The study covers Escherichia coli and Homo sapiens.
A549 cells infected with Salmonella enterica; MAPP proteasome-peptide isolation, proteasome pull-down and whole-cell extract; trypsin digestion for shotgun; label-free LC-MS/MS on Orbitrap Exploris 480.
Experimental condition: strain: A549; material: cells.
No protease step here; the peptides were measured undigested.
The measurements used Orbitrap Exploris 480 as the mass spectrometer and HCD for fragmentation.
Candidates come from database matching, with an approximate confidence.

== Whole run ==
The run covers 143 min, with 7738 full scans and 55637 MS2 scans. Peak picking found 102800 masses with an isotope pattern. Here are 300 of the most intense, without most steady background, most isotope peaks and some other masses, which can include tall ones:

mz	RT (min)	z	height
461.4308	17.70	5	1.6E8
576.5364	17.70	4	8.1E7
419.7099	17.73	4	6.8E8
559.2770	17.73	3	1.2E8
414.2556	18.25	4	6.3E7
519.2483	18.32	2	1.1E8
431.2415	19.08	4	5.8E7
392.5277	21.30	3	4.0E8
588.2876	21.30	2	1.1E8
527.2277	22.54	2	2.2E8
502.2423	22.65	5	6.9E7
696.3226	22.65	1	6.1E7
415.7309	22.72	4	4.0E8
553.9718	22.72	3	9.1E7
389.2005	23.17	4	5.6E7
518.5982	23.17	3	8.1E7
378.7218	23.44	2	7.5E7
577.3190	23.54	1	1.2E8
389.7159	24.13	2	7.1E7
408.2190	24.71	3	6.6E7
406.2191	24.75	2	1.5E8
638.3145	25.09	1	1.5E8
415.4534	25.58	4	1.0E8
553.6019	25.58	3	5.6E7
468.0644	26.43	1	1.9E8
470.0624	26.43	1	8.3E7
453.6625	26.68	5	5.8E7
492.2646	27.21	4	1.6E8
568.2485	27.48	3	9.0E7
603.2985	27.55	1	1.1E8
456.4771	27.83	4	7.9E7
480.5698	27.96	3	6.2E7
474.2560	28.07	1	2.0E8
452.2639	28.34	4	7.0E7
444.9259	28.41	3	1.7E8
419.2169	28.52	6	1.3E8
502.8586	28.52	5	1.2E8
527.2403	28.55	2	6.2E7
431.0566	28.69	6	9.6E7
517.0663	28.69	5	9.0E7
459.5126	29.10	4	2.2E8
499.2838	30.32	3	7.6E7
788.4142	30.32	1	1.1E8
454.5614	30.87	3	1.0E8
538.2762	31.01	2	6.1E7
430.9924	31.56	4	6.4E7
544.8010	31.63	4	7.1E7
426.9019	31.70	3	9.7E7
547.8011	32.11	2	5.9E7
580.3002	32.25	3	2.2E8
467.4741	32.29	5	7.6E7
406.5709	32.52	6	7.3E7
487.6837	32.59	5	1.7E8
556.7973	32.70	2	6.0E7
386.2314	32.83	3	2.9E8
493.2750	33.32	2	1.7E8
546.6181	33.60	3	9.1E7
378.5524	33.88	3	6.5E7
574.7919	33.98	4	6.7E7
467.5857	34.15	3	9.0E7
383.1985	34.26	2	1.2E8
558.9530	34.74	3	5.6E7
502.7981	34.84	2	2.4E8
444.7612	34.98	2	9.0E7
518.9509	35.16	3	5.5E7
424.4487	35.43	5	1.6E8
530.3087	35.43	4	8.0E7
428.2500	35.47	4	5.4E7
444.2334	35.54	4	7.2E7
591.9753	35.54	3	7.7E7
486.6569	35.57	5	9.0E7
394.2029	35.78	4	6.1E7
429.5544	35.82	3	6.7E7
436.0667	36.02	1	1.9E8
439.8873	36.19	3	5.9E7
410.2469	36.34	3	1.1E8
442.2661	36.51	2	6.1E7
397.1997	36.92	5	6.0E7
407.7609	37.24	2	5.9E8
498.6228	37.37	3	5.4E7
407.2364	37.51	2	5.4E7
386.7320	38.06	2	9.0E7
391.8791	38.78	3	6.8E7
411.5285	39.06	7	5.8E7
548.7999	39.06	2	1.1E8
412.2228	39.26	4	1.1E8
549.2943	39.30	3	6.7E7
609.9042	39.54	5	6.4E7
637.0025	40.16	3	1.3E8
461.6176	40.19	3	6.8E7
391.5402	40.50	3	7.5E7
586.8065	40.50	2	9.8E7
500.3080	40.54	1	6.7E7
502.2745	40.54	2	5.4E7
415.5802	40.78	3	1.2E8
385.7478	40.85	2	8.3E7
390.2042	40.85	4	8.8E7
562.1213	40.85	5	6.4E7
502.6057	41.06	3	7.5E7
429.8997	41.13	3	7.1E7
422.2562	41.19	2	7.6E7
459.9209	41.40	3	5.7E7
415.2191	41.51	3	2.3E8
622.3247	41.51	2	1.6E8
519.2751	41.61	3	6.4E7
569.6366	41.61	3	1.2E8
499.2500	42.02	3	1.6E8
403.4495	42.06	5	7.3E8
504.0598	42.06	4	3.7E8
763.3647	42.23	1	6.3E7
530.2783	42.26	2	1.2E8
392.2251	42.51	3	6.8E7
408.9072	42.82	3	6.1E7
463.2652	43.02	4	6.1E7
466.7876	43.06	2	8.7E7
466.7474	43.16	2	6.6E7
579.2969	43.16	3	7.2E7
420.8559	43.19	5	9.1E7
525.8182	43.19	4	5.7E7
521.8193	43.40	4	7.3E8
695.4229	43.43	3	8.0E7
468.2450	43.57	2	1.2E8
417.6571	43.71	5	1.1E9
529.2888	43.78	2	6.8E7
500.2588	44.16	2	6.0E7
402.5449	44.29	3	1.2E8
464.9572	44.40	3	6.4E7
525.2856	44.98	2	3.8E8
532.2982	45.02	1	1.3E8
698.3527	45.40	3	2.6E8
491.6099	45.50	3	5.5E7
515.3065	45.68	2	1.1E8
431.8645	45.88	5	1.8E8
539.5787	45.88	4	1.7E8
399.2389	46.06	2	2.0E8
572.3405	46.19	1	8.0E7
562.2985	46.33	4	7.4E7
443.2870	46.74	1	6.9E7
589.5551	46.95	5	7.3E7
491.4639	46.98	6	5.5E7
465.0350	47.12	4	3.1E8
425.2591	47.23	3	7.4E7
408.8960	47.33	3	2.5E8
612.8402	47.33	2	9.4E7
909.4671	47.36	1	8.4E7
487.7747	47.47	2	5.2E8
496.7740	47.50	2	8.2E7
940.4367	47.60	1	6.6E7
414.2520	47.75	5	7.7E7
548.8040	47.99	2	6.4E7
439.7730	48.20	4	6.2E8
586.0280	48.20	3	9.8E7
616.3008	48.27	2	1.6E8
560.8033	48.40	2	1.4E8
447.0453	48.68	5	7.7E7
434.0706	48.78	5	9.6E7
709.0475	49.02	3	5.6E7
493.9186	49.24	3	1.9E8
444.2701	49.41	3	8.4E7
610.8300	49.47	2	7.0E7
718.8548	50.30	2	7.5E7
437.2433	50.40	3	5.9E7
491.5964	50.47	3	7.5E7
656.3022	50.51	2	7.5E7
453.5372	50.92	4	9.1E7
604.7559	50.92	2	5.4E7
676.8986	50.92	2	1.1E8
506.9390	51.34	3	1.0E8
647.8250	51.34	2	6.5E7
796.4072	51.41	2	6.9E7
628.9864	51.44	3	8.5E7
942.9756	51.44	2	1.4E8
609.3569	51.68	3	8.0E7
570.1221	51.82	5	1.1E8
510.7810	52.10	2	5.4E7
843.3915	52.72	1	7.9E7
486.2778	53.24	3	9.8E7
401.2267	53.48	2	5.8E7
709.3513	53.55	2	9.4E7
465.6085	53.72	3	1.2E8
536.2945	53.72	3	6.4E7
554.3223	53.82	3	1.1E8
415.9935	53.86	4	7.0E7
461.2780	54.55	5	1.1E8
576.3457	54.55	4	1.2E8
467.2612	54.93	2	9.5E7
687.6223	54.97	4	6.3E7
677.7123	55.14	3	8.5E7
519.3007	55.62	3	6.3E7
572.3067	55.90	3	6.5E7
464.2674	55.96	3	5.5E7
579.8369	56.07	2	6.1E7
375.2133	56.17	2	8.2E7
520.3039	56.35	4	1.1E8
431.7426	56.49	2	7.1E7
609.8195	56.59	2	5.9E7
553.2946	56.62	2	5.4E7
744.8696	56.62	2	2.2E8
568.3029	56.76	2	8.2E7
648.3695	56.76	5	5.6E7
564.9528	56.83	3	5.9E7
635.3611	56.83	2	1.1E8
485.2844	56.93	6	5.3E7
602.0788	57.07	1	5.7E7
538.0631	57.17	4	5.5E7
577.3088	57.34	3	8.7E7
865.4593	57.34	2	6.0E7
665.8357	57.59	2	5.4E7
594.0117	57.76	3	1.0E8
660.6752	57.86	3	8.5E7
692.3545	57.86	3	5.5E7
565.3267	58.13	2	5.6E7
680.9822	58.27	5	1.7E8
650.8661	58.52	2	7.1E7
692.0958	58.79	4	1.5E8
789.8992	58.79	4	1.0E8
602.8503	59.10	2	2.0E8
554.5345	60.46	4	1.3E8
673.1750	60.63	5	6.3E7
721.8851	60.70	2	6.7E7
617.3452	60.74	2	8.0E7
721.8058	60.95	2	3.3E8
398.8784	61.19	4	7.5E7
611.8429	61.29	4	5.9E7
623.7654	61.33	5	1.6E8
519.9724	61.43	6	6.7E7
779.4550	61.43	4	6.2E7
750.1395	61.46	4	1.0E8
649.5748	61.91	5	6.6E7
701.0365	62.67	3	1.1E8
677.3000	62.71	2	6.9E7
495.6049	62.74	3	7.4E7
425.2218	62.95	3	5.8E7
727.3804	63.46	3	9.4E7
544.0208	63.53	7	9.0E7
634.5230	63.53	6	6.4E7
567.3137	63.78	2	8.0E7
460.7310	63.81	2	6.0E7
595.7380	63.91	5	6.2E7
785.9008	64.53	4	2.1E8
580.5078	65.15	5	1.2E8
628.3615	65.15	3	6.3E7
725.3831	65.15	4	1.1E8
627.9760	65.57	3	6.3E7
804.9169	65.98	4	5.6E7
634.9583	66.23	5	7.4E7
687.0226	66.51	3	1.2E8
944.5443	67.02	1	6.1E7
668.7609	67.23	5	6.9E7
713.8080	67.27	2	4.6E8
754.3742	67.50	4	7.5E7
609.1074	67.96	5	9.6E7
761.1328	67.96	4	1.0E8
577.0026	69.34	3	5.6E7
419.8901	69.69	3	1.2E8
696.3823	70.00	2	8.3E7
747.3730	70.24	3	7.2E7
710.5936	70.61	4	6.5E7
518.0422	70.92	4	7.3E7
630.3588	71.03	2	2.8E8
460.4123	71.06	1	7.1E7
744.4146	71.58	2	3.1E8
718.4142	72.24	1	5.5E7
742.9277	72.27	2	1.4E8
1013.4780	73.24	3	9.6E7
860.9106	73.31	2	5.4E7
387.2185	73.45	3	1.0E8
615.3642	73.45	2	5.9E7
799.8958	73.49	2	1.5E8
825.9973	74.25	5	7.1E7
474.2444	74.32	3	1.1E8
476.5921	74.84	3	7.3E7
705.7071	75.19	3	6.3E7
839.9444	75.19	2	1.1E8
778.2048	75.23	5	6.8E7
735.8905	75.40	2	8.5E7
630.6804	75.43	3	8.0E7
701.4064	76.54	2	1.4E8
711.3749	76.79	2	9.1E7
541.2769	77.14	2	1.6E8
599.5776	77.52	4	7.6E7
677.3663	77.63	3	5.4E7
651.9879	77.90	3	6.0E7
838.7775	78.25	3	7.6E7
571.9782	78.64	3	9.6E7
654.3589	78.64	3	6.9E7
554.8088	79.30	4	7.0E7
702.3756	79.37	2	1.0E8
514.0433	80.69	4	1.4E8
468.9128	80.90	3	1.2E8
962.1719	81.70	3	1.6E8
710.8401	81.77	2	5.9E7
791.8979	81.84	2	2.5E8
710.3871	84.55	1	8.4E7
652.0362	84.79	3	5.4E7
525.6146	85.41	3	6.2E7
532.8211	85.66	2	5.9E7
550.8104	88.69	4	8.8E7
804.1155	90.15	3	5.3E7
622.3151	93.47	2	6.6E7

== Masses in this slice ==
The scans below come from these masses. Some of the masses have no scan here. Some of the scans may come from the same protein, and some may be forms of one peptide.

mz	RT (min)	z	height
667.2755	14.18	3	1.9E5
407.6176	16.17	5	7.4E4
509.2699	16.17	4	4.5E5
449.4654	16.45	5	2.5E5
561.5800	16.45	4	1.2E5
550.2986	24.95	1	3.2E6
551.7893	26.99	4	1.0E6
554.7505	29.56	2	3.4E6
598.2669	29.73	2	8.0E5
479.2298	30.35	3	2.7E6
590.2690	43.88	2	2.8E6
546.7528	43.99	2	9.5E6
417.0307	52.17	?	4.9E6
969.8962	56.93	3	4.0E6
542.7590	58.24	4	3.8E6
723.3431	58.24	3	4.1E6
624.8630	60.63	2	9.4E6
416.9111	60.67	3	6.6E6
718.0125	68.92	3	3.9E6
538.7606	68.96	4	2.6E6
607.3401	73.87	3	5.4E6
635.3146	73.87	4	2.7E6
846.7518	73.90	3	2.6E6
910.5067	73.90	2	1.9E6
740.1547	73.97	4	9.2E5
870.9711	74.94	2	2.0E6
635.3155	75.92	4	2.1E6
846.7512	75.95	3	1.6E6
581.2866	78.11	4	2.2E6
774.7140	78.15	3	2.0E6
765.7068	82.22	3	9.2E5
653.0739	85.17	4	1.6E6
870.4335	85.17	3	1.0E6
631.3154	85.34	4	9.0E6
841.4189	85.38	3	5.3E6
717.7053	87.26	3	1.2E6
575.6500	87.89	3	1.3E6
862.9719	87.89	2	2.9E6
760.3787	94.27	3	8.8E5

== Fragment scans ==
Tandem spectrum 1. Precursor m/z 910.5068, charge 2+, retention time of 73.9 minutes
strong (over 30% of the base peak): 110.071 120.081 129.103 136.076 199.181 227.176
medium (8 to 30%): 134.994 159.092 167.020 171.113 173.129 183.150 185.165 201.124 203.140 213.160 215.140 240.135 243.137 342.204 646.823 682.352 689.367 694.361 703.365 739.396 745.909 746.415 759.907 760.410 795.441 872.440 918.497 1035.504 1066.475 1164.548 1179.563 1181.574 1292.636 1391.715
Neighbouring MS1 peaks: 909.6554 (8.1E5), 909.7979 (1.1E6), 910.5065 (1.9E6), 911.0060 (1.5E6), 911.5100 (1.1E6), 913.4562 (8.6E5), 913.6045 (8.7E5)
Marked peaks: 203.140 y2 | 227.176 b2 | 342.204 b3 | 872.440 b8 | 1035.504 b9 | 1164.548 b10 | 1292.636 b11 | 646.823 b11^2+ | 703.365 b12^2+ | 759.907 b13^2+ | 739.396 b7-H2O | 694.361 b12-H2O^2+ | 199.181 a2 | 136.076 immonium Y | 760.410 b13^2+ isotope
Top hit: ILDETKGDYEKILVAL, firm
Source protein: Annexin A1 (ANXA1, P04083)

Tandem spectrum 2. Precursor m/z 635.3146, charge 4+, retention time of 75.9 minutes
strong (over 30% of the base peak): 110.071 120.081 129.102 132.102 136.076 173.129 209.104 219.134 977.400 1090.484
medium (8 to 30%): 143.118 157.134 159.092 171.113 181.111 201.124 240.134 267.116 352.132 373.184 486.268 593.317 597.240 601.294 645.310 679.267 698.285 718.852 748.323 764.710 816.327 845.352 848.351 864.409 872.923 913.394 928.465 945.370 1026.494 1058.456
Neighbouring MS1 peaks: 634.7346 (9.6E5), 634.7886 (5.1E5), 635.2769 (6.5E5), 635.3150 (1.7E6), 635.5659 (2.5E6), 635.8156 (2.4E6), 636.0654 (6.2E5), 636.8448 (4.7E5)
Marked peaks: 132.102 y1 | 219.134 y2 | 373.184 b3 | 486.268 b4 | 601.294 b5 | 748.323 b6 | 977.400 b8 | 1090.484 b9 | 645.310 b11^2+ | 718.852 b12^2+ | 864.409 b14^2+ | 201.124 y2-H2O | 845.352 b7-NH3 | 143.118 int GI-CO | 171.113 int GI | 352.132 int MYG | 120.081 immonium F | 136.076 immonium Y
Top hit: RSEIDM(+15.99)NDIKAFYQKMYGISL, firm
Source protein: Annexin A1 (ANXA1, P04083)

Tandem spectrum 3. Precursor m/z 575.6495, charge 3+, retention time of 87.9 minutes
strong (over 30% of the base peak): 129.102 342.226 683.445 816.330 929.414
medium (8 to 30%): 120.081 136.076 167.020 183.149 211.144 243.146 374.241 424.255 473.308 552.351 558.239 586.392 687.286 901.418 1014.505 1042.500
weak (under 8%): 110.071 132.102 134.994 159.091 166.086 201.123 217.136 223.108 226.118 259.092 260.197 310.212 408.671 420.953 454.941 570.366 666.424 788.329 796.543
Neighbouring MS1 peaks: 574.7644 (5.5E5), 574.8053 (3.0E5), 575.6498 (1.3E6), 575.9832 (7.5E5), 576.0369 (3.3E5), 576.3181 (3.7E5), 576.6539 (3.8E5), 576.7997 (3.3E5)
Marked peaks: 132.102 y1 | 260.197 y2 | 374.241 y3 | 473.308 y4 | 586.392 y5 | 683.445 y6 | 342.226 y6^2+ | 687.286 b6 | 816.330 b7 | 408.671 b7^2+ | 929.414 b8 | 1042.500 b9 | 666.424 y6-NH3 | 901.418 a8 | 1014.505 a9 | 183.149 int IP-CO | 211.144 int IP | 243.146 int NK | 259.092 int EE | 310.212 int PLV | 424.255 int PLVN | 552.351 int PLVNK
Top hit: (+42.01)-GNRGMEELIPLVNKL, firm
Source protein: Dynamin-2 (DNM2, P50570)

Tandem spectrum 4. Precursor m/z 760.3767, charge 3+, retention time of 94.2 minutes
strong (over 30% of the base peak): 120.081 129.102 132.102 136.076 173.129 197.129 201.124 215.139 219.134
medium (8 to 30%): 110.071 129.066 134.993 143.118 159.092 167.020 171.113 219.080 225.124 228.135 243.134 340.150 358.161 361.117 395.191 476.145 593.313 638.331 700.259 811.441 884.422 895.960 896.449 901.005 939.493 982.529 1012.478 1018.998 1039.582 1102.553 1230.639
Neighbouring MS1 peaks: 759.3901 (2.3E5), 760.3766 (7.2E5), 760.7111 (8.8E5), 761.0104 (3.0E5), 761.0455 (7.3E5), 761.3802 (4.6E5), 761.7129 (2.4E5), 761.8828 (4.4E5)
Marked peaks: 132.102 y1 | 219.134 y2 | 811.441 y7 | 939.493 y8 | 1102.553 y9 | 895.960 y15^2+ | 1018.998 y17^2+ | 243.134 b2 | 358.161 b3 | 201.124 y2-H2O | 225.124 b2-H2O | 340.150 b3-H2O | 700.259 b6-H2O | 1012.478 b9-H2O | 215.139 a2 | 143.118 int GI-CO | 171.113 int GI | 361.117 int DMN | 476.145 int DMND | 120.081 immonium F | 136.076 immonium Y
Top hit: EIDMNDIKAFYQKMYGISL, good
Source protein: Annexin A1 (ANXA1, P04083)

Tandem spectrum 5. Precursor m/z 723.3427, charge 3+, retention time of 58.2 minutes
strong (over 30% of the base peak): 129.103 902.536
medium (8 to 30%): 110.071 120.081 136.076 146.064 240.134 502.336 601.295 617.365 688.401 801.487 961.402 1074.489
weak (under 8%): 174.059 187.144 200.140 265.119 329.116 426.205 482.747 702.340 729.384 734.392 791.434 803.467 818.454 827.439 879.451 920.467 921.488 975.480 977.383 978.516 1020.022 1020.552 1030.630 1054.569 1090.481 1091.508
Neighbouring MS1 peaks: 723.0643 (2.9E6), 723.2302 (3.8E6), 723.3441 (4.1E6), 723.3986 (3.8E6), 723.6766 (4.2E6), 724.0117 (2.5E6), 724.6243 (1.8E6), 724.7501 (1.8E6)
Marked peaks: 329.116 y2 | 601.295 b5 | 961.402 b8 | 1074.489 b9 | 265.119 y2-CH4SO | 702.340 b12-NH3^2+ | 120.081 immonium F | 136.076 immonium Y
Top hit: RSEIDMNDIKAFYQKM(+15.99)Y, good
Source protein: Annexin A1 (ANXA1, P04083)

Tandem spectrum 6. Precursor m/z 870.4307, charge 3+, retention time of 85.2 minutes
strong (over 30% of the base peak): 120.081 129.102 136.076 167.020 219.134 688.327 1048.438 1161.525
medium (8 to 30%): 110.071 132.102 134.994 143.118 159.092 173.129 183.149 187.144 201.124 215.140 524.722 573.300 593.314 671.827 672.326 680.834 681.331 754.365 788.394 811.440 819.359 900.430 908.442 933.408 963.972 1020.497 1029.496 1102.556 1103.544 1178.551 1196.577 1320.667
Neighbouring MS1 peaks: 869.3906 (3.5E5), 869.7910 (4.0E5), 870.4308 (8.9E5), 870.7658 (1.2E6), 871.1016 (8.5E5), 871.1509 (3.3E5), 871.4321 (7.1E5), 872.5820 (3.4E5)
Compared with scan 4, this peptide measures about 330.16 Da heavier. Recurring here: scan 4's y1, y2, y7 and y9. Moved by the same mass: scan 4's b2 to 573.300 (b5 here), b3 to 688.327 (b6 here).
Marked peaks: 132.102 y1 | 219.134 y2 | 811.440 y7 | 1102.556 y9 | 1320.667 y11 | 573.300 b5 | 688.327 b6 | 933.408 b8 | 1048.438 b9 | 524.722 b9^2+ | 1161.525 b10 | 680.834 b12^2+ | 754.365 b13^2+ | 963.972 b16^2+ | 1029.496 b17^2+ | 201.124 y2-H2O | 671.827 b12-H2O^2+ | 1020.497 b17-H2O^2+ | 120.081 immonium F | 136.076 immonium Y | 672.326 b12-H2O^2+ isotope | 681.331 b12^2+ isotope
Top hit: SRSEIDMNDIKAFYQKMYGISL, firm
Source protein: Annexin A1 (ANXA1, P04083)

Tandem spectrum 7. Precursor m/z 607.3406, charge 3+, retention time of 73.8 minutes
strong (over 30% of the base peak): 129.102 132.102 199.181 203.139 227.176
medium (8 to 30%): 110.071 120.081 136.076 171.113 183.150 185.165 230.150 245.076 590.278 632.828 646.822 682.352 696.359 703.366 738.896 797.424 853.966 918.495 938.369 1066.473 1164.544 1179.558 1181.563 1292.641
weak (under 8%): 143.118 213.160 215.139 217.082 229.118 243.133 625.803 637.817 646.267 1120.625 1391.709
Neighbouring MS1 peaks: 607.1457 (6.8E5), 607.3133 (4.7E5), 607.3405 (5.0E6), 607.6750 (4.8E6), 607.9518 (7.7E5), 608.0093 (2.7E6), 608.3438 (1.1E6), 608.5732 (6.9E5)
The same neutral mass as scan 1, at another charge and at about the same time. Recurring here: that scan's b2, b10, b11, b11^2+, b12^2+ and y2.
Marked peaks: 132.102 y1 | 203.139 y2 | 1120.625 y10 | 797.424 y14^2+ | 853.966 y15^2+ | 227.176 b2 | 1164.544 b10 | 1292.641 b11 | 646.822 b11^2+ | 703.366 b12^2+ | 637.817 b11-H2O^2+ | 199.181 a2 | 143.118 int VA-CO | 171.113 int VA | 185.165 int LV-CO | 213.160 int LV | 217.082 int DE-CO | 229.118 int LD | 230.150 int TK | 245.076 int DE | 136.076 immonium Y
Top hit: ILDETKGDYEKILVAL, firm
Source protein: Annexin A1 (ANXA1, P04083)

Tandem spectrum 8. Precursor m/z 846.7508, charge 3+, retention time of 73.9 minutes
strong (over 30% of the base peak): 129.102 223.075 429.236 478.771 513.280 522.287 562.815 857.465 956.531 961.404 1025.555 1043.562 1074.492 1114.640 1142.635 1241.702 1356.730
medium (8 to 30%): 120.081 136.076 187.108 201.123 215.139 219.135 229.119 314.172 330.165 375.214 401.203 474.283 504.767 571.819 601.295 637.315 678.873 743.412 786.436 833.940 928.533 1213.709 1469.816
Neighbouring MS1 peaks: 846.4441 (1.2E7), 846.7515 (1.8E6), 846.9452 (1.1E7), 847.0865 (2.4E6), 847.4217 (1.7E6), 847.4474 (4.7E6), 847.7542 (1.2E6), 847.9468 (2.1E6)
Against scan 5, this peptide measures about 370.22 Da heavier. The peaks in common include scan 5's b5, b8 and b9.
Marked peaks: 219.135 y2 | 601.295 b5 | 961.404 b8 | 1074.492 b9 | 637.315 b11^2+ | 201.123 y2-H2O | 120.081 immonium F | 136.076 immonium Y
Top hit: RSEIDMNDIKAFYQKM(+15.99)YGISL, good
Source protein: Annexin A1 (ANXA1, P04083)

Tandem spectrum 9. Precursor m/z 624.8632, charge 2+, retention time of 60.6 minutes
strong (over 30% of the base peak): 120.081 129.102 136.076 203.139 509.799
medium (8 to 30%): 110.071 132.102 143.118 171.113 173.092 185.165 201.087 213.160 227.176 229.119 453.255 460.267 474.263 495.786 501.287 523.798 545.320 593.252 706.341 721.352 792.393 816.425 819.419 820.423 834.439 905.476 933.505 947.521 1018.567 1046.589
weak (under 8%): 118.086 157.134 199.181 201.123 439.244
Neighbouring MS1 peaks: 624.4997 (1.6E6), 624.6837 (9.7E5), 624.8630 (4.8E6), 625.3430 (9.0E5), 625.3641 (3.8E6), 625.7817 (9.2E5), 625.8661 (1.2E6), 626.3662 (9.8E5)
Relative to scan 1, the neutral mass is about 571.29 Da lighter. The peaks in common include that scan's y2. Moved by the same mass, divided by the ion's charge: scan 1's b10 to 593.252 (b5 here), b11 to 721.352 (b6 here), b13^2+ to 474.263 (b8^2+ here).
Marked peaks: 132.102 y1 | 203.139 y2 | 593.252 b5 | 721.352 b6 | 834.439 b7 | 947.521 b8 | 474.263 b8^2+ | 1046.589 b9 | 523.798 b9^2+ | 816.425 b7-H2O | 136.076 immonium Y
Top hit: KGDYEKILVAL, firm
Source protein: Annexin A1 (ANXA1, P04083)

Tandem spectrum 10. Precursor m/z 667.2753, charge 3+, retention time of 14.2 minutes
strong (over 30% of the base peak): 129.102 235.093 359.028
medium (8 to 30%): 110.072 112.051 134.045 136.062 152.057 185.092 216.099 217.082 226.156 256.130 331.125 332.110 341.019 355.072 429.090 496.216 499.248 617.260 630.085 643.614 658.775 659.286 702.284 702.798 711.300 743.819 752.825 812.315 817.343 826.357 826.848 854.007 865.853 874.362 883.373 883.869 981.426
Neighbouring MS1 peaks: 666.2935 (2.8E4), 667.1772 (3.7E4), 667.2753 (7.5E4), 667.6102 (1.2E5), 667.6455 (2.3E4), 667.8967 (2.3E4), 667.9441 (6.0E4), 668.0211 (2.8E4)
Marked peaks: 134.045 y1 | 235.093 y2 | 185.092 b2 | 256.130 b3 | 499.248 b5 | 981.426 b9 | 617.260 b11^2+ | 711.300 b13^2+ | 883.373 b16^2+ | 217.082 y2-H2O | 331.125 y3-H2O | 332.110 y3-NH3 | 658.775 b12-H2O^2+ | 752.825 b14-H2O^2+ | 817.343 b15-H2O^2+ | 874.362 b16-H2O^2+ | 216.099 int NT | 110.072 immonium H | 883.869 b16^2+ isotope
Top hit: (+42.01)-AAAKDTHEDHDTSTENTD, firm
Source protein: Ran-specific GTPase-activating protein (RANBP1, P43487)

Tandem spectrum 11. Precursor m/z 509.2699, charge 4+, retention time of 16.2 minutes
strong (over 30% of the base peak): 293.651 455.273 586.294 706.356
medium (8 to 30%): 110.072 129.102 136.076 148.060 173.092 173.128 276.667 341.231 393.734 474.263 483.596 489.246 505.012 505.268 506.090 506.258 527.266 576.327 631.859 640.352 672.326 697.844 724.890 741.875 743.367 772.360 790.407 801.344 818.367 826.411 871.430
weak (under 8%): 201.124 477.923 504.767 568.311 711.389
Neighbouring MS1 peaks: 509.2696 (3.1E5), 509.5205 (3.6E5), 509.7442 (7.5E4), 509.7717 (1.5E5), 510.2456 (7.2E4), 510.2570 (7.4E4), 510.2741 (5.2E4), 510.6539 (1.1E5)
Marked peaks: 489.246 y5 | 586.294 y6 | 293.651 y6^2+ | 772.360 y8 | 706.356 y15^2+ | 741.875 y16^2+ | 790.407 y17^2+ | 527.266 y17^3+ | 341.231 b3 | 455.273 b4 | 276.667 b5^2+ | 631.859 b13^2+ | 724.890 b15^2+ | 483.596 b15^3+ | 697.844 y15-NH3^2+ | 504.767 parent-H2O^4+ | 505.012 parent-NH3^4+ | 505.268 parent-NH3^4+ isotope
Top hit: RLANPAGGRPGSKGEPGRAAD, good
Source protein: SHC-transforming protein 1 (SHC1, P29353)

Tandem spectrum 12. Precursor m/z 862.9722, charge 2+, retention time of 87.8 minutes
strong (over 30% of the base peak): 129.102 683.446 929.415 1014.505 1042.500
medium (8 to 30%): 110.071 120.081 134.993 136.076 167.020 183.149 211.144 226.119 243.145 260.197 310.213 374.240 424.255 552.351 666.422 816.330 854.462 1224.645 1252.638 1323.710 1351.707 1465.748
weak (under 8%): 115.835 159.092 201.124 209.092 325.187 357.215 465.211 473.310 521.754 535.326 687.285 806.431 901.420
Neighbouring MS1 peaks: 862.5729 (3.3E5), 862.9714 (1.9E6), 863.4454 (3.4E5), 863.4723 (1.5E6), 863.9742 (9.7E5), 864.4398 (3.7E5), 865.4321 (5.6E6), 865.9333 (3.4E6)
The same neutral mass as scan 3, at another charge and at about the same time. Shared peaks include scan 3's b6, b7, b8, b9, y2, y3, y4 and y6.
Marked peaks: 260.197 y2 | 374.240 y3 | 473.310 y4 | 683.446 y6 | 687.285 b6 | 816.330 b7 | 929.415 b8 | 465.211 b8^2+ | 1042.500 b9 | 521.754 b9^2+ | 1252.638 b11 | 1351.707 b12 | 1465.748 b13 | 357.215 y3-NH3 | 666.422 y6-NH3 | 901.420 a8 | 1014.505 a9 | 1224.645 a11 | 1323.710 a12 | 854.462 parent-NH3^2+ | 183.149 int IP-CO | 211.144 int IP | 243.145 int NK | 310.213 int PLV | 424.255 int PLVN | 552.351 int PLVNK
Top hit: (+42.01)-GNRGMEELIPLVNKL, firm
Source protein: Dynamin-2 (DNM2, P50570)

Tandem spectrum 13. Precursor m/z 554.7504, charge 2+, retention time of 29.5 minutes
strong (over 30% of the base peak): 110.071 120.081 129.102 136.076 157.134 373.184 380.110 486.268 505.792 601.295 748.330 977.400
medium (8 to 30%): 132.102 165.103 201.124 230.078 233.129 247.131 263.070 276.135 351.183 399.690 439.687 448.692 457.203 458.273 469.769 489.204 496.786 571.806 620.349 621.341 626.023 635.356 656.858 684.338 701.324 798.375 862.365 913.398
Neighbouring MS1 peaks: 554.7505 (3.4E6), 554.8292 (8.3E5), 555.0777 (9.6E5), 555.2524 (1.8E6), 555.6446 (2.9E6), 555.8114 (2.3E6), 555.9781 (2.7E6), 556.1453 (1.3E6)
Compared with scan 2, the neutral mass is about 1429.74 Da lighter. Recurring here: scan 2's b3, b4, b5, b6, b8 and y1.
Marked peaks: 132.102 y1 | 247.131 y2 | 373.184 b3 | 486.268 b4 | 601.295 b5 | 748.330 b6 | 977.400 b8 | 489.204 b8^2+ | 798.375 b7-CH4SO | 913.398 b8-CH4SO | 458.273 a4
Top hit: RSEIDM(+15.99)NDI, firm
Source protein: Annexin A1 (ANXA1, P04083)

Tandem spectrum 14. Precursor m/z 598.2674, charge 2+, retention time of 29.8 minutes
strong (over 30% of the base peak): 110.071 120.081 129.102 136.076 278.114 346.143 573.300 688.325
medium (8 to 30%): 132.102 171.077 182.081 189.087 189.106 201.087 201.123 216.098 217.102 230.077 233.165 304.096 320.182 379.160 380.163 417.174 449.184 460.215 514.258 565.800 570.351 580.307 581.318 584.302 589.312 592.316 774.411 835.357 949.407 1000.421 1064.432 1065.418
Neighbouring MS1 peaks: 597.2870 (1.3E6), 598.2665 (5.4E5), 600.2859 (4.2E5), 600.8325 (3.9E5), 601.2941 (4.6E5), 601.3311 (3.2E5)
Relative to scan 13, the neutral mass is about 87.03 Da heavier. The peaks in common include scan 13's y1. Moved by the same mass: scan 13's b3 to 460.215 (b4 here), b4 to 573.300 (b5 here), b5 to 688.325 (b6 here), b6 to 835.357 (b7 here), b8 to 1064.432 (b9 here).
Marked peaks: 132.102 y1 | 460.215 b4 | 573.300 b5 | 688.325 b6 | 835.357 b7 | 949.407 b8 | 1064.432 b9
Top hit: SRSEIDM(+15.99)NDI, firm
Source protein: Annexin A1 (ANXA1, P04083)

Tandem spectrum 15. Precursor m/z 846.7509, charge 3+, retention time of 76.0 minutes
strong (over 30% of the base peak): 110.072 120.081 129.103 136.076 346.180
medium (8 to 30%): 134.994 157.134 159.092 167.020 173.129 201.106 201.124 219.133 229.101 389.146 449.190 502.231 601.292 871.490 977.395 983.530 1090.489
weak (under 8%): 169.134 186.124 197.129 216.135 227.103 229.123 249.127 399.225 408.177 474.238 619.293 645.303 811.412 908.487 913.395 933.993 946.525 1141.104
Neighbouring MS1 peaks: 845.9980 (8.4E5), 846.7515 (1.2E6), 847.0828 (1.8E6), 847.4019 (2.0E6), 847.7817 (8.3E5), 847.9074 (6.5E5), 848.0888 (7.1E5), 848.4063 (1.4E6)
Same neutral mass as scan 2, in a different charge state and at about the same time. Recurring here: scan 2's b5, b8, b9, b11^2+ and y2.
Marked peaks: 219.133 y2 | 601.292 b5 | 977.395 b8 | 1090.489 b9 | 645.303 b11^2+ | 201.124 y2-H2O | 913.395 b8-CH4SO | 120.081 immonium F | 136.076 immonium Y
Top hit: RSEIDM(+15.99)NDIKAFYQKMYGISL, good
Source protein: Annexin A1 (ANXA1, P04083)

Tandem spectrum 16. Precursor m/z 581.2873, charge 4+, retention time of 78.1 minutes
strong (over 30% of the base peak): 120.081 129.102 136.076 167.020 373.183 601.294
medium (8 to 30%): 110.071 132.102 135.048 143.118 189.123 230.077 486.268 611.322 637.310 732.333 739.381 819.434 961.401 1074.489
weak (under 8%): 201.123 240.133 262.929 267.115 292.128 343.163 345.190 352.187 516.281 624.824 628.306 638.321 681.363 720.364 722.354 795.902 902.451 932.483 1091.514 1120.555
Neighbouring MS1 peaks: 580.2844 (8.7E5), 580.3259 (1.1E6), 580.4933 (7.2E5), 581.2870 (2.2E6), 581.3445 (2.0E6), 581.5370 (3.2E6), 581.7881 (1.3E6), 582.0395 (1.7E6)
Compared with scan 5, the neutral mass is about 154.11 Da heavier. Recurring here: scan 5's b5, b8 and b9.
Marked peaks: 132.102 y1 | 189.123 y2 | 352.187 y3 | 611.322 y5 | 739.381 y6 | 902.451 y7 | 1120.555 y9 | 624.824 y10^2+ | 681.363 y11^2+ | 795.902 y13^2+ | 373.183 b3 | 486.268 b4 | 601.294 b5 | 732.333 b6 | 961.401 b8 | 1074.489 b9 | 637.310 b11^2+ | 722.354 y6-NH3 | 628.306 b11-H2O^2+ | 345.190 a3 | 230.077 int ND | 292.128 int YQ | 343.163 int NDI | 120.081 immonium F | 136.076 immonium Y
Top hit: RSEIDMNDIKAFYQKMYGI, firm
Source protein: Annexin A1 (ANXA1, P04083)

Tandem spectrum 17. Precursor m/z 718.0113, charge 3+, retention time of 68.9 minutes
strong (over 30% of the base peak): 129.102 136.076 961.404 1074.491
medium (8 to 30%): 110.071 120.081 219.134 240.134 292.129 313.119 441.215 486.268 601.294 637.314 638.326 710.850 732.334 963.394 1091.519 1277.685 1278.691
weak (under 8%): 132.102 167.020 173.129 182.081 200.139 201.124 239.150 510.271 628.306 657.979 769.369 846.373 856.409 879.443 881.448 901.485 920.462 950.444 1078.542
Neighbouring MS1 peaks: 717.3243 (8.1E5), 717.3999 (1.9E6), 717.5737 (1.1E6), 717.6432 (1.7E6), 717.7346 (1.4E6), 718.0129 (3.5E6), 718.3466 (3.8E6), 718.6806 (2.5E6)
Compared with scan 5, this peptide measures about 15.99 Da lighter. Recurring here: scan 5's b5, b8 and b9. Moved by the same mass: that scan's y2 to 313.119.
Marked peaks: 182.081 y1 | 313.119 y2 | 441.215 y3 | 950.444 y7 | 1078.542 y8 | 486.268 b4 | 601.294 b5 | 732.334 b6 | 846.373 b7 | 961.404 b8 | 1074.491 b9 | 637.314 b11^2+ | 710.850 b12^2+ | 856.409 b14^2+ | 920.462 b15^2+ | 628.306 b11-H2O^2+ | 200.139 int KA | 292.129 int YQ | 510.271 int KAFY | 120.081 immonium F | 136.076 immonium Y
Top hit: RSEIDMNDIKAFYQKMY, firm
Source protein: Annexin A1 (ANXA1, P04083)

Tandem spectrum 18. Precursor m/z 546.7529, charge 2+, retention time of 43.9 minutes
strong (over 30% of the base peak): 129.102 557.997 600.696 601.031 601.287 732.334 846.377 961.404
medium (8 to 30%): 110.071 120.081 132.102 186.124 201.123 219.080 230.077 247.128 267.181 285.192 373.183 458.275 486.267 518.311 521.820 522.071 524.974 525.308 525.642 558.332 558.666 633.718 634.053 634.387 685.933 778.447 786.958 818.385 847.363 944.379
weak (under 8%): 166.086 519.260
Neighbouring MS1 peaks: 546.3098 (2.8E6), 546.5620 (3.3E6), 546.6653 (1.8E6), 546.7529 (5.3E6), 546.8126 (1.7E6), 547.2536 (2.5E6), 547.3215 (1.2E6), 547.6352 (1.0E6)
Compared with scan 13, the neutral mass is about 16.00 Da lighter. Shared peaks include scan 13's b3, b4, y1 and y2. Shifted by that mass: that scan's b6 to 732.334, b8 to 961.404.
Marked peaks: 132.102 y1 | 247.128 y2 | 373.183 b3 | 486.267 b4 | 732.334 b6 | 846.377 b7 | 961.404 b8 | 944.379 b8-NH3 | 458.275 a4 | 818.385 a7
Top hit: RSEIDMNDI, firm
Source protein: Annexin A1 (ANXA1, P04083)

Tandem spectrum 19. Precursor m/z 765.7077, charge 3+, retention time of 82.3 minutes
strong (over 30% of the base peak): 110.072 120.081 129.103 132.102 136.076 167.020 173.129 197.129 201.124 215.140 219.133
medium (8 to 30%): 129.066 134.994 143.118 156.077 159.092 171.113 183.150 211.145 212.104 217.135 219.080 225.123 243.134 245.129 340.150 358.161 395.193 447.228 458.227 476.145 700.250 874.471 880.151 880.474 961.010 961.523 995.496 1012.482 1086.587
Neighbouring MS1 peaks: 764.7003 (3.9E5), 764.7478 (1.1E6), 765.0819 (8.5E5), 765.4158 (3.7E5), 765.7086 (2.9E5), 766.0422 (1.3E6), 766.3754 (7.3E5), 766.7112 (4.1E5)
Against scan 4, this peptide measures about 15.99 Da heavier. Shared peaks include scan 4's b2, b3, y1 and y2.
Marked peaks: 132.102 y1 | 219.133 y2 | 243.134 b2 | 358.161 b3 | 201.124 y2-H2O | 225.123 b2-H2O | 340.150 b3-H2O | 700.250 b6-H2O | 1012.482 b9-H2O | 215.140 a2 | 143.118 int GI-CO | 171.113 int GI | 476.145 int DMND | 120.081 immonium F | 136.076 immonium Y
Top hit: EIDMNDIKAFYQKM(+15.99)YGISL, tentative
Source protein: Annexin A1 (ANXA1, P04083), if the peptide is right

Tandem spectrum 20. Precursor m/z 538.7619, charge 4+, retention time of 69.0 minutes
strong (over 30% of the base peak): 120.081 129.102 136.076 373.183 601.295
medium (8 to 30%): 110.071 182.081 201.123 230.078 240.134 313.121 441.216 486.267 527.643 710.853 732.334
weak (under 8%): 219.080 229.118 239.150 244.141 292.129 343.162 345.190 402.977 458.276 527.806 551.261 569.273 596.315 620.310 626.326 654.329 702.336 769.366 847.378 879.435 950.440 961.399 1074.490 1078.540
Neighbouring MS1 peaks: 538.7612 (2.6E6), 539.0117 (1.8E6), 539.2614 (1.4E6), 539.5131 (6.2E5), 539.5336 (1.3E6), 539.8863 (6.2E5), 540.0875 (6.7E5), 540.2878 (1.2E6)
Same neutral mass as scan 17, at another charge and at about the same time. The peaks in common include that scan's b8, b9, b12^2+, y1, y2, y3, y7 and y8.
Marked peaks: 182.081 y1 | 313.121 y2 | 441.216 y3 | 569.273 y4 | 950.440 y7 | 1078.540 y8 | 596.315 y9^2+ | 244.141 b2 | 373.183 b3 | 486.267 b4 | 601.295 b5 | 732.334 b6 | 961.399 b8 | 1074.490 b9 | 710.853 b12^2+ | 551.261 y4-H2O | 702.336 b12-NH3^2+ | 345.190 a3 | 201.123 int ID-CO | 229.118 int ID | 230.078 int ND | 292.129 int YQ | 343.162 int NDI | 120.081 immonium F | 136.076 immonium Y
Top hit: RSEIDMNDIKAFYQKMY, firm
Source protein: Annexin A1 (ANXA1, P04083)

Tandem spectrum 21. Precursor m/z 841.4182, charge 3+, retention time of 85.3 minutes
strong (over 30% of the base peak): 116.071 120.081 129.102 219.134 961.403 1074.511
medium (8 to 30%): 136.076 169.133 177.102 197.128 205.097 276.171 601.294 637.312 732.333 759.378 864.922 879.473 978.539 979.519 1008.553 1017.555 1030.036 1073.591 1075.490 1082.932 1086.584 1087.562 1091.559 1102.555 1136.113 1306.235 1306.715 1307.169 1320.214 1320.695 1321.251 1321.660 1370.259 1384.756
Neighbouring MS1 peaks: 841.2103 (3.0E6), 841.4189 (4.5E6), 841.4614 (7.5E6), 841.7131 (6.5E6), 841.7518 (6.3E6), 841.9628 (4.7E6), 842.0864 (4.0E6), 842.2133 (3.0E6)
Relative to scan 2, the neutral mass is about 16.00 Da lighter. The peaks in common include scan 2's b5 and y2. Shifted by that mass, divided by the ion's charge: scan 2's b6 to 732.333, b8 to 961.403, b11^2+ to 637.312.
Marked peaks: 219.134 y2 | 1102.555 y9 | 601.294 b5 | 732.333 b6 | 961.403 b8 | 637.312 b11^2+ | 120.081 immonium F | 136.076 immonium Y
Top hit: RSEIDMNDIKAFYQKMYGISL, good
Source protein: Annexin A1 (ANXA1, P04083)

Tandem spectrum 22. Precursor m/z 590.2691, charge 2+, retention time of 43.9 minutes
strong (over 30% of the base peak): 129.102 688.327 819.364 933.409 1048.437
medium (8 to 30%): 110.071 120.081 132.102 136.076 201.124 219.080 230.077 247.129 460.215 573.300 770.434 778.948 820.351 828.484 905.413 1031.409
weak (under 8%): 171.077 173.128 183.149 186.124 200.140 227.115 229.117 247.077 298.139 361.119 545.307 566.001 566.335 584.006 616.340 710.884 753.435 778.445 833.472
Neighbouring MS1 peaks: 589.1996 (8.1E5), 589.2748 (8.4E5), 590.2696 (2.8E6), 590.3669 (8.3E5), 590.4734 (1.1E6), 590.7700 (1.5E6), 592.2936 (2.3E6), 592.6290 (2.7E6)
Relative to scan 14, the neutral mass is about 16.00 Da lighter. Shared peaks include scan 14's b4, b5, b6 and y1. Moved by the same mass: scan 14's b7 to 819.364, b8 to 933.409, b9 to 1048.437.
Marked peaks: 132.102 y1 | 247.129 y2 | 460.215 b4 | 573.300 b5 | 688.327 b6 | 819.364 b7 | 933.409 b8 | 1048.437 b9 | 229.117 y2-H2O | 227.115 b2-NH3 | 1031.409 b9-NH3 | 545.307 a5 | 905.413 a8 | 219.080 int DM-CO | 230.077 int ND | 247.077 int DM | 361.119 int DMN
Top hit: SRSEIDMNDI, firm
Source protein: Annexin A1 (ANXA1, P04083)

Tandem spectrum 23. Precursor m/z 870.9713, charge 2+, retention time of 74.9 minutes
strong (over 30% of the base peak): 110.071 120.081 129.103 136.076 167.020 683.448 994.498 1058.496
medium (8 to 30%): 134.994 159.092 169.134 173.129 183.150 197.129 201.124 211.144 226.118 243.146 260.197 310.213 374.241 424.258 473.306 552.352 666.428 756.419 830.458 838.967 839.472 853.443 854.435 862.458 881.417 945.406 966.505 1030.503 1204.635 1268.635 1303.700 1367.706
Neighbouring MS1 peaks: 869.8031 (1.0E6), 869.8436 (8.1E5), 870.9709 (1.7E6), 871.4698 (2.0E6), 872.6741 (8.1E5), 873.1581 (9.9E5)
Relative to scan 12, the neutral mass is about 16.00 Da heavier. The peaks in common include scan 12's y2, y3, y4 and y6. Moved by the same mass: scan 12's b8 to 945.406, b9 to 1058.496, b11 to 1268.635, b12 to 1367.706.
Marked peaks: 260.197 y2 | 374.241 y3 | 473.306 y4 | 683.448 y6 | 945.406 b8 | 1058.496 b9 | 1268.635 b11 | 1367.706 b12 | 666.428 y6-NH3 | 881.417 b8-CH4SO | 994.498 b9-CH4SO | 1204.635 b11-CH4SO | 1303.700 b12-CH4SO | 1030.503 a9 | 838.967 parent-CH4SO^2+ | 862.458 parent-NH3^2+ | 310.213 int PLV | 424.258 int PLVN | 552.352 int PLVNK | 839.472 parent-CH4SO^2+ isotope
Top hit: (+42.01)-GNRGM(+15.99)EELIPLVNKL, good
Source protein: Dynamin-2 (DNM2, P50570)

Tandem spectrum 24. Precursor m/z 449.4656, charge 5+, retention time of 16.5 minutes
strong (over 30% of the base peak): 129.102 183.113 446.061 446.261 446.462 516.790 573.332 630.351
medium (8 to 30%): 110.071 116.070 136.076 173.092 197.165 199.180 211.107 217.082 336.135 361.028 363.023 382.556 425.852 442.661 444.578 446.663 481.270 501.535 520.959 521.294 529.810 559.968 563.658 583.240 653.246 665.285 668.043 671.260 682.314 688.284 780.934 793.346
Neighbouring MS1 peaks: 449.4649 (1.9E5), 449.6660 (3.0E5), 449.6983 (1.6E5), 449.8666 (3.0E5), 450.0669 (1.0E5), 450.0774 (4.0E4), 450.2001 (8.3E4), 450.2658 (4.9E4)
Marked peaks: 481.270 y7^2+ | 516.790 y8^2+ | 573.332 y9^2+ | 382.556 y9^3+ | 780.934 y13^2+ | 520.959 y13^3+ | 563.658 y14^3+ | 630.351 y16^3+ | 668.043 y17^3+ | 446.061 parent-NH3^5+ | 110.071 immonium H | 136.076 immonium Y | 446.261 parent-NH3^5+ isotope | 446.462 parent-NH3^5+ 2nd isotope | 446.663 parent-NH3^5+ 3rd isotope | 521.294 y13^3+ isotope
Top hit: KLIAEKSEAKIAHKRTRYT, good
Source protein: Pyridine nucleotide-disulfide oxidoreductase domain-containing protein 1 (PYROXD1, Q8WU10)

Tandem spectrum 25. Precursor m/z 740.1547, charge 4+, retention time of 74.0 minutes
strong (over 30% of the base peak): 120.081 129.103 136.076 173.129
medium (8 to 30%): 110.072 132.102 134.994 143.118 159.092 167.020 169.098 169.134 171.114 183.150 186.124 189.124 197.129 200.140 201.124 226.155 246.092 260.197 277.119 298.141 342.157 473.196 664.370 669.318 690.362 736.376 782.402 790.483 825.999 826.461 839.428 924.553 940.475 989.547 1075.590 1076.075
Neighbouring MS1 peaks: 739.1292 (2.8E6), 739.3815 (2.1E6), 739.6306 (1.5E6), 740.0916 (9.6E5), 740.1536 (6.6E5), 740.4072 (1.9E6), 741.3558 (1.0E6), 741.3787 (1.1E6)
Marked peaks: -
Top hit: not identified

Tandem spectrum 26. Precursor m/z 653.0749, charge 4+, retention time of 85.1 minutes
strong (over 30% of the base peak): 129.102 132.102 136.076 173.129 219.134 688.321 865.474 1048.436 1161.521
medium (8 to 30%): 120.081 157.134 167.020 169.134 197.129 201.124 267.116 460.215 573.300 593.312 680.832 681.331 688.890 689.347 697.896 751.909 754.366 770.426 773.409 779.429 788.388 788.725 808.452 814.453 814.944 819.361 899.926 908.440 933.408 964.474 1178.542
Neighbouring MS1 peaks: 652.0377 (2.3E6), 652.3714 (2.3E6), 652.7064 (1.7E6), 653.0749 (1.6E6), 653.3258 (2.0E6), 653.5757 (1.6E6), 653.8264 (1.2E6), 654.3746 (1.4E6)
The same neutral mass as scan 6, in a different charge state and at about the same time. Shared peaks include scan 6's b6, b8, b9, b10, b12^2+, b13^2+, y1 and y2.
Marked peaks: 132.102 y1 | 219.134 y2 | 460.215 b4 | 573.300 b5 | 688.321 b6 | 819.361 b7 | 933.408 b8 | 1048.436 b9 | 1161.521 b10 | 680.832 b12^2+ | 754.366 b13^2+ | 899.926 b15^2+ | 201.124 y2-H2O | 120.081 immonium F | 136.076 immonium Y | 681.331 b12^2+ isotope
Top hit: SRSEIDMNDIKAFYQKMYGISL, firm
Source protein: Annexin A1 (ANXA1, P04083)

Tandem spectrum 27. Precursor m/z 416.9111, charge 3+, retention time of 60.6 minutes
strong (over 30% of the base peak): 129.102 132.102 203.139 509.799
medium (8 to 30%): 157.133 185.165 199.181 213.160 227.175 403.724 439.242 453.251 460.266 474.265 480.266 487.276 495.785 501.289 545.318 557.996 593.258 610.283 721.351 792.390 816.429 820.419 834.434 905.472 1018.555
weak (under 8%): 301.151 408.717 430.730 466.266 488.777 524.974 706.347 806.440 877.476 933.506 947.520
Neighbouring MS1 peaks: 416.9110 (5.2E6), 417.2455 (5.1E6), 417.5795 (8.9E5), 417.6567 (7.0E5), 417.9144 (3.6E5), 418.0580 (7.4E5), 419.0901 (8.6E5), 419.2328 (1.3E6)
Same neutral mass as scan 9, in a different charge state and at about the same time. Shared peaks include that scan's b5, b6, b7, b8, b8^2+, y1 and y2.
Marked peaks: 132.102 y1 | 203.139 y2 | 301.151 b3 | 593.258 b5 | 721.351 b6 | 834.434 b7 | 947.520 b8 | 474.265 b8^2+ | 816.429 b7-H2O | 408.717 b7-H2O^2+ | 806.440 a7
Top hit: KGDYEKILVAL, firm
Source protein: Annexin A1 (ANXA1, P04083)

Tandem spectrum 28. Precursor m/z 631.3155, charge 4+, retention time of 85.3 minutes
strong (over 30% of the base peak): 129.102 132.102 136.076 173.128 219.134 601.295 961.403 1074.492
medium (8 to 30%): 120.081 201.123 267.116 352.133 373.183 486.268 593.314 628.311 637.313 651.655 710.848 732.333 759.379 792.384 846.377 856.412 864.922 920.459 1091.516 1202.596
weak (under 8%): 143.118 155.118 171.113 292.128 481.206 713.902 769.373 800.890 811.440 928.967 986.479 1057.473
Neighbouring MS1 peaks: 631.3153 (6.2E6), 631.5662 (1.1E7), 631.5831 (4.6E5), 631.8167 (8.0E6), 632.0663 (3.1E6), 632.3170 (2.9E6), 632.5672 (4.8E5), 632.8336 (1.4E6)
Same neutral mass as scan 21, in a different charge state and at about the same time. The peaks in common include scan 21's b5, b6, b8, b11^2+ and y2.
Marked peaks: 132.102 y1 | 219.134 y2 | 811.440 y7 | 373.183 b3 | 486.268 b4 | 601.295 b5 | 732.333 b6 | 846.377 b7 | 961.403 b8 | 481.206 b8^2+ | 1074.492 b9 | 1202.596 b10 | 637.313 b11^2+ | 710.848 b12^2+ | 792.384 b13^2+ | 856.412 b14^2+ | 920.459 b15^2+ | 201.123 y2-H2O | 1057.473 b9-NH3 | 628.311 b11-H2O^2+ | 143.118 int GI-CO | 171.113 int GI | 292.128 int YQ | 352.133 int MYG | 120.081 immonium F | 136.076 immonium Y
Top hit: RSEIDMNDIKAFYQKMYGISL, firm
Source protein: Annexin A1 (ANXA1, P04083)

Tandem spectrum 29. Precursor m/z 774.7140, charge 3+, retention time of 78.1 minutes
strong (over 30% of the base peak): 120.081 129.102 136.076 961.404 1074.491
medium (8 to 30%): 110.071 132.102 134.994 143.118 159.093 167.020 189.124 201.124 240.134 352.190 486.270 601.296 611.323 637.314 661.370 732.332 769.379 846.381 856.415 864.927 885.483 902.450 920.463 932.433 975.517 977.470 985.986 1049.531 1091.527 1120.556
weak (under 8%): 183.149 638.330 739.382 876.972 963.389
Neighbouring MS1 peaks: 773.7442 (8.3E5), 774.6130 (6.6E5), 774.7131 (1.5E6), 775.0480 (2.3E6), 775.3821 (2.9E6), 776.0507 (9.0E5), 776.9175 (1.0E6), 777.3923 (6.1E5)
The same neutral mass as scan 16, in a different charge state and at about the same time. Shared peaks include scan 16's b11^2+, y1, y2, y3, y5, y6, y7 and y9.
Marked peaks: 132.102 y1 | 189.124 y2 | 352.190 y3 | 611.323 y5 | 739.382 y6 | 902.450 y7 | 1049.531 y8 | 1120.556 y9 | 486.270 b4 | 601.296 b5 | 732.332 b6 | 846.381 b7 | 961.404 b8 | 1074.491 b9 | 637.314 b11^2+ | 856.415 b14^2+ | 920.463 b15^2+ | 985.986 b16^2+ | 977.470 b16-NH3^2+ | 120.081 immonium F | 136.076 immonium Y
Top hit: RSEIDMNDIKAFYQKMYGI, firm
Source protein: Annexin A1 (ANXA1, P04083)

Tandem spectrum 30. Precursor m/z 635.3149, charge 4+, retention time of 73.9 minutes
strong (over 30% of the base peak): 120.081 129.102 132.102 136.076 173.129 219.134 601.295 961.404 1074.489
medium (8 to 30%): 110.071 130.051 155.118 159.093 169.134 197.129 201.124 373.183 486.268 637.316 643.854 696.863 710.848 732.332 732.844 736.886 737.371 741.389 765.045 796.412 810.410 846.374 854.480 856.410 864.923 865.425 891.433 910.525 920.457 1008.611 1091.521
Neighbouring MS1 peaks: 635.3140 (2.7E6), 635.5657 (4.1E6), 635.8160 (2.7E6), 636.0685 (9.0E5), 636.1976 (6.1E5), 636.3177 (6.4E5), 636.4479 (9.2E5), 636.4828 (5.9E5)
The same neutral mass as scan 8, at another charge and at about the same time. Recurring here: that scan's b5, b8, b9, b11^2+ and y2.
Marked peaks: 132.102 y1 | 219.134 y2 | 373.183 b3 | 486.268 b4 | 601.295 b5 | 732.332 b6 | 846.374 b7 | 961.404 b8 | 1074.489 b9 | 637.316 b11^2+ | 710.848 b12^2+ | 856.410 b14^2+ | 920.457 b15^2+ | 201.124 y2-H2O | 810.410 y7-NH3 | 120.081 immonium F | 136.076 immonium Y
Top hit: RSEIDMNDIKAFYQKM(+15.99)YGISL, firm
Source protein: Annexin A1 (ANXA1, P04083)

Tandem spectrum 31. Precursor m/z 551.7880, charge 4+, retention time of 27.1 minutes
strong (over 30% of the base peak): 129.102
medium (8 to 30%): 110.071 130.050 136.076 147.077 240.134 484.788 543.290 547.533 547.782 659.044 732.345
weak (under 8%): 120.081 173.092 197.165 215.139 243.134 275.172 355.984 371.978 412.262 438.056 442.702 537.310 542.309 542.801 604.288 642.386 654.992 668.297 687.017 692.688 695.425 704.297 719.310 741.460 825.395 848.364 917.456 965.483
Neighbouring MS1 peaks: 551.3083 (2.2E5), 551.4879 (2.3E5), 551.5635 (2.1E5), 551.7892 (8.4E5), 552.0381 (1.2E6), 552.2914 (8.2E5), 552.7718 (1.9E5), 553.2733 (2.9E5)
Marked peaks: 147.077 y1 | 275.172 y2 | 604.288 y5 | 719.310 y6 | 848.364 y7 | 668.297 y11^2+ | 732.345 y12^2+ | 825.395 y14^2+ | 917.456 y16^2+ | 654.992 y17^3+ | 692.688 y18^3+ | 642.386 b6 | 741.460 b7 | 965.483 b17^2+ | 130.050 y1-NH3 | 547.533 parent-NH3^4+ | 547.782 parent-NH3^4+ isotope
Top hit: KLEALSVKEETKEDAEEKQ, firm
Source protein: Ran-specific GTPase-activating protein (RANBP1, P43487)

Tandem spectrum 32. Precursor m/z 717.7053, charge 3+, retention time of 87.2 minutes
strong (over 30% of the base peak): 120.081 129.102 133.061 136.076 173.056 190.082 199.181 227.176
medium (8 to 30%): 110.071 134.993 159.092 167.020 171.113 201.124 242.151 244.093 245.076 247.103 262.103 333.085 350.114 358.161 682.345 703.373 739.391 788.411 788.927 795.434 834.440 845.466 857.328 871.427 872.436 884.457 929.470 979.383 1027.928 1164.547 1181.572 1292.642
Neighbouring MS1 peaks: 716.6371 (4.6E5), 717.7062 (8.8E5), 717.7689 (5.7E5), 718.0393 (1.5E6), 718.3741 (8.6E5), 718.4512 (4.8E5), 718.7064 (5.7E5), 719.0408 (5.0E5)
Compared with scan 7, this peptide measures about 331.09 Da heavier. The peaks in common include that scan's b2, b10, b11 and b12^2+.
Marked peaks: 133.061 y1 | 190.082 y2 | 247.103 y3 | 350.114 y4 | 227.176 b2 | 872.436 b8 | 1164.547 b10 | 1292.642 b11 | 703.373 b12^2+ | 173.056 y2-NH3 | 333.085 y4-NH3 | 739.391 b7-H2O | 199.181 a2 | 171.113 int VA | 245.076 int DE | 358.161 int LDE | 136.076 immonium Y
Top hit: ILDETKGDYEKILVALCGGN, good
Source protein: Annexin A1 (ANXA1, P04083)

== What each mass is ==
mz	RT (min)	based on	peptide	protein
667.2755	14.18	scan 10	(+42.01)-AAAKDTHEDHDTSTENTD	RANBP1
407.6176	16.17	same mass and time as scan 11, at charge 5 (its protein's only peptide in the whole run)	RLANPAGGRPGSKGEPGRAAD	SHC1 (rests on one peptide)
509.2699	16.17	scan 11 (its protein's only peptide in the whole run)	RLANPAGGRPGSKGEPGRAAD	SHC1 (rests on one peptide)
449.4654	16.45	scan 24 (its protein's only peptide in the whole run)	KLIAEKSEAKIAHKRTRYT	PYROXD1 (rests on one peptide)
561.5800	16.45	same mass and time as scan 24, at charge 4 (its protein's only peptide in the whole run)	KLIAEKSEAKIAHKRTRYT	PYROXD1 (rests on one peptide)
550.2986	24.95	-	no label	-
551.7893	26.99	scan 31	KLEALSVKEETKEDAEEKQ	RANBP1
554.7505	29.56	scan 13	RSEIDM(+15.99)NDI	ANXA1
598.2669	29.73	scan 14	SRSEIDM(+15.99)NDI	ANXA1
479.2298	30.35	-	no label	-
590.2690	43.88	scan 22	SRSEIDMNDI	ANXA1
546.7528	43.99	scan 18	RSEIDMNDI	ANXA1
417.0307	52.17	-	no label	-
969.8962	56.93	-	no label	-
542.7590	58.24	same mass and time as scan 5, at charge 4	RSEIDMNDIKAFYQKM(+15.99)Y	ANXA1
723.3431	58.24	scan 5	RSEIDMNDIKAFYQKM(+15.99)Y	ANXA1
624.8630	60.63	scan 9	KGDYEKILVAL	ANXA1
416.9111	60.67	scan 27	KGDYEKILVAL	ANXA1
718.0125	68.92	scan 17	RSEIDMNDIKAFYQKMY	ANXA1
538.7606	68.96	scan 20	RSEIDMNDIKAFYQKMY	ANXA1
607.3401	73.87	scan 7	ILDETKGDYEKILVAL	ANXA1
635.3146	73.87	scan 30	RSEIDMNDIKAFYQKM(+15.99)YGISL	ANXA1
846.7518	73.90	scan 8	RSEIDMNDIKAFYQKM(+15.99)YGISL	ANXA1
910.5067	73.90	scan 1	ILDETKGDYEKILVAL	ANXA1
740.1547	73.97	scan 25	no label	-
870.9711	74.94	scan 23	(+42.01)-GNRGM(+15.99)EELIPLVNKL	DNM2
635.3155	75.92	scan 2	RSEIDM(+15.99)NDIKAFYQKMYGISL	ANXA1
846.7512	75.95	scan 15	RSEIDM(+15.99)NDIKAFYQKMYGISL	ANXA1
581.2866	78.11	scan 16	RSEIDMNDIKAFYQKMYGI	ANXA1
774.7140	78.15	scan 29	RSEIDMNDIKAFYQKMYGI	ANXA1
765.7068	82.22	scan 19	EIDMNDIKAFYQKM(+15.99)YGISL (uncertain)	ANXA1, if the peptide is right
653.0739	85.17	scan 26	SRSEIDMNDIKAFYQKMYGISL	ANXA1
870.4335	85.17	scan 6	SRSEIDMNDIKAFYQKMYGISL	ANXA1
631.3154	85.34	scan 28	RSEIDMNDIKAFYQKMYGISL	ANXA1
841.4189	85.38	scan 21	RSEIDMNDIKAFYQKMYGISL	ANXA1
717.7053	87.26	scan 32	ILDETKGDYEKILVALCGGN	ANXA1
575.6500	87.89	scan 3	(+42.01)-GNRGMEELIPLVNKL	DNM2
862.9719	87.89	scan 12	(+42.01)-GNRGMEELIPLVNKL	DNM2
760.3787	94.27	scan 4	EIDMNDIKAFYQKMYGISL	ANXA1

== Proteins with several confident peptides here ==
- Scans 1, 2, 4, 5, 6, 7, 8, 9, 13, 14, 15, 16, 17, 18, 20, 21, 22, 26, 27, 28, 29, 30 and 32: 10 peptides of Annexin A1 (ANXA1, P04083). These scans cover residues 302-323 and 327-346 of its 346 residues. Scan 19 may belong here too.
- Scans 10 and 31: 2 peptides of Ran-specific GTPase-activating protein (RANBP1, P43487). These scans cover residues 2-19 and 183-201 of its 201 residues.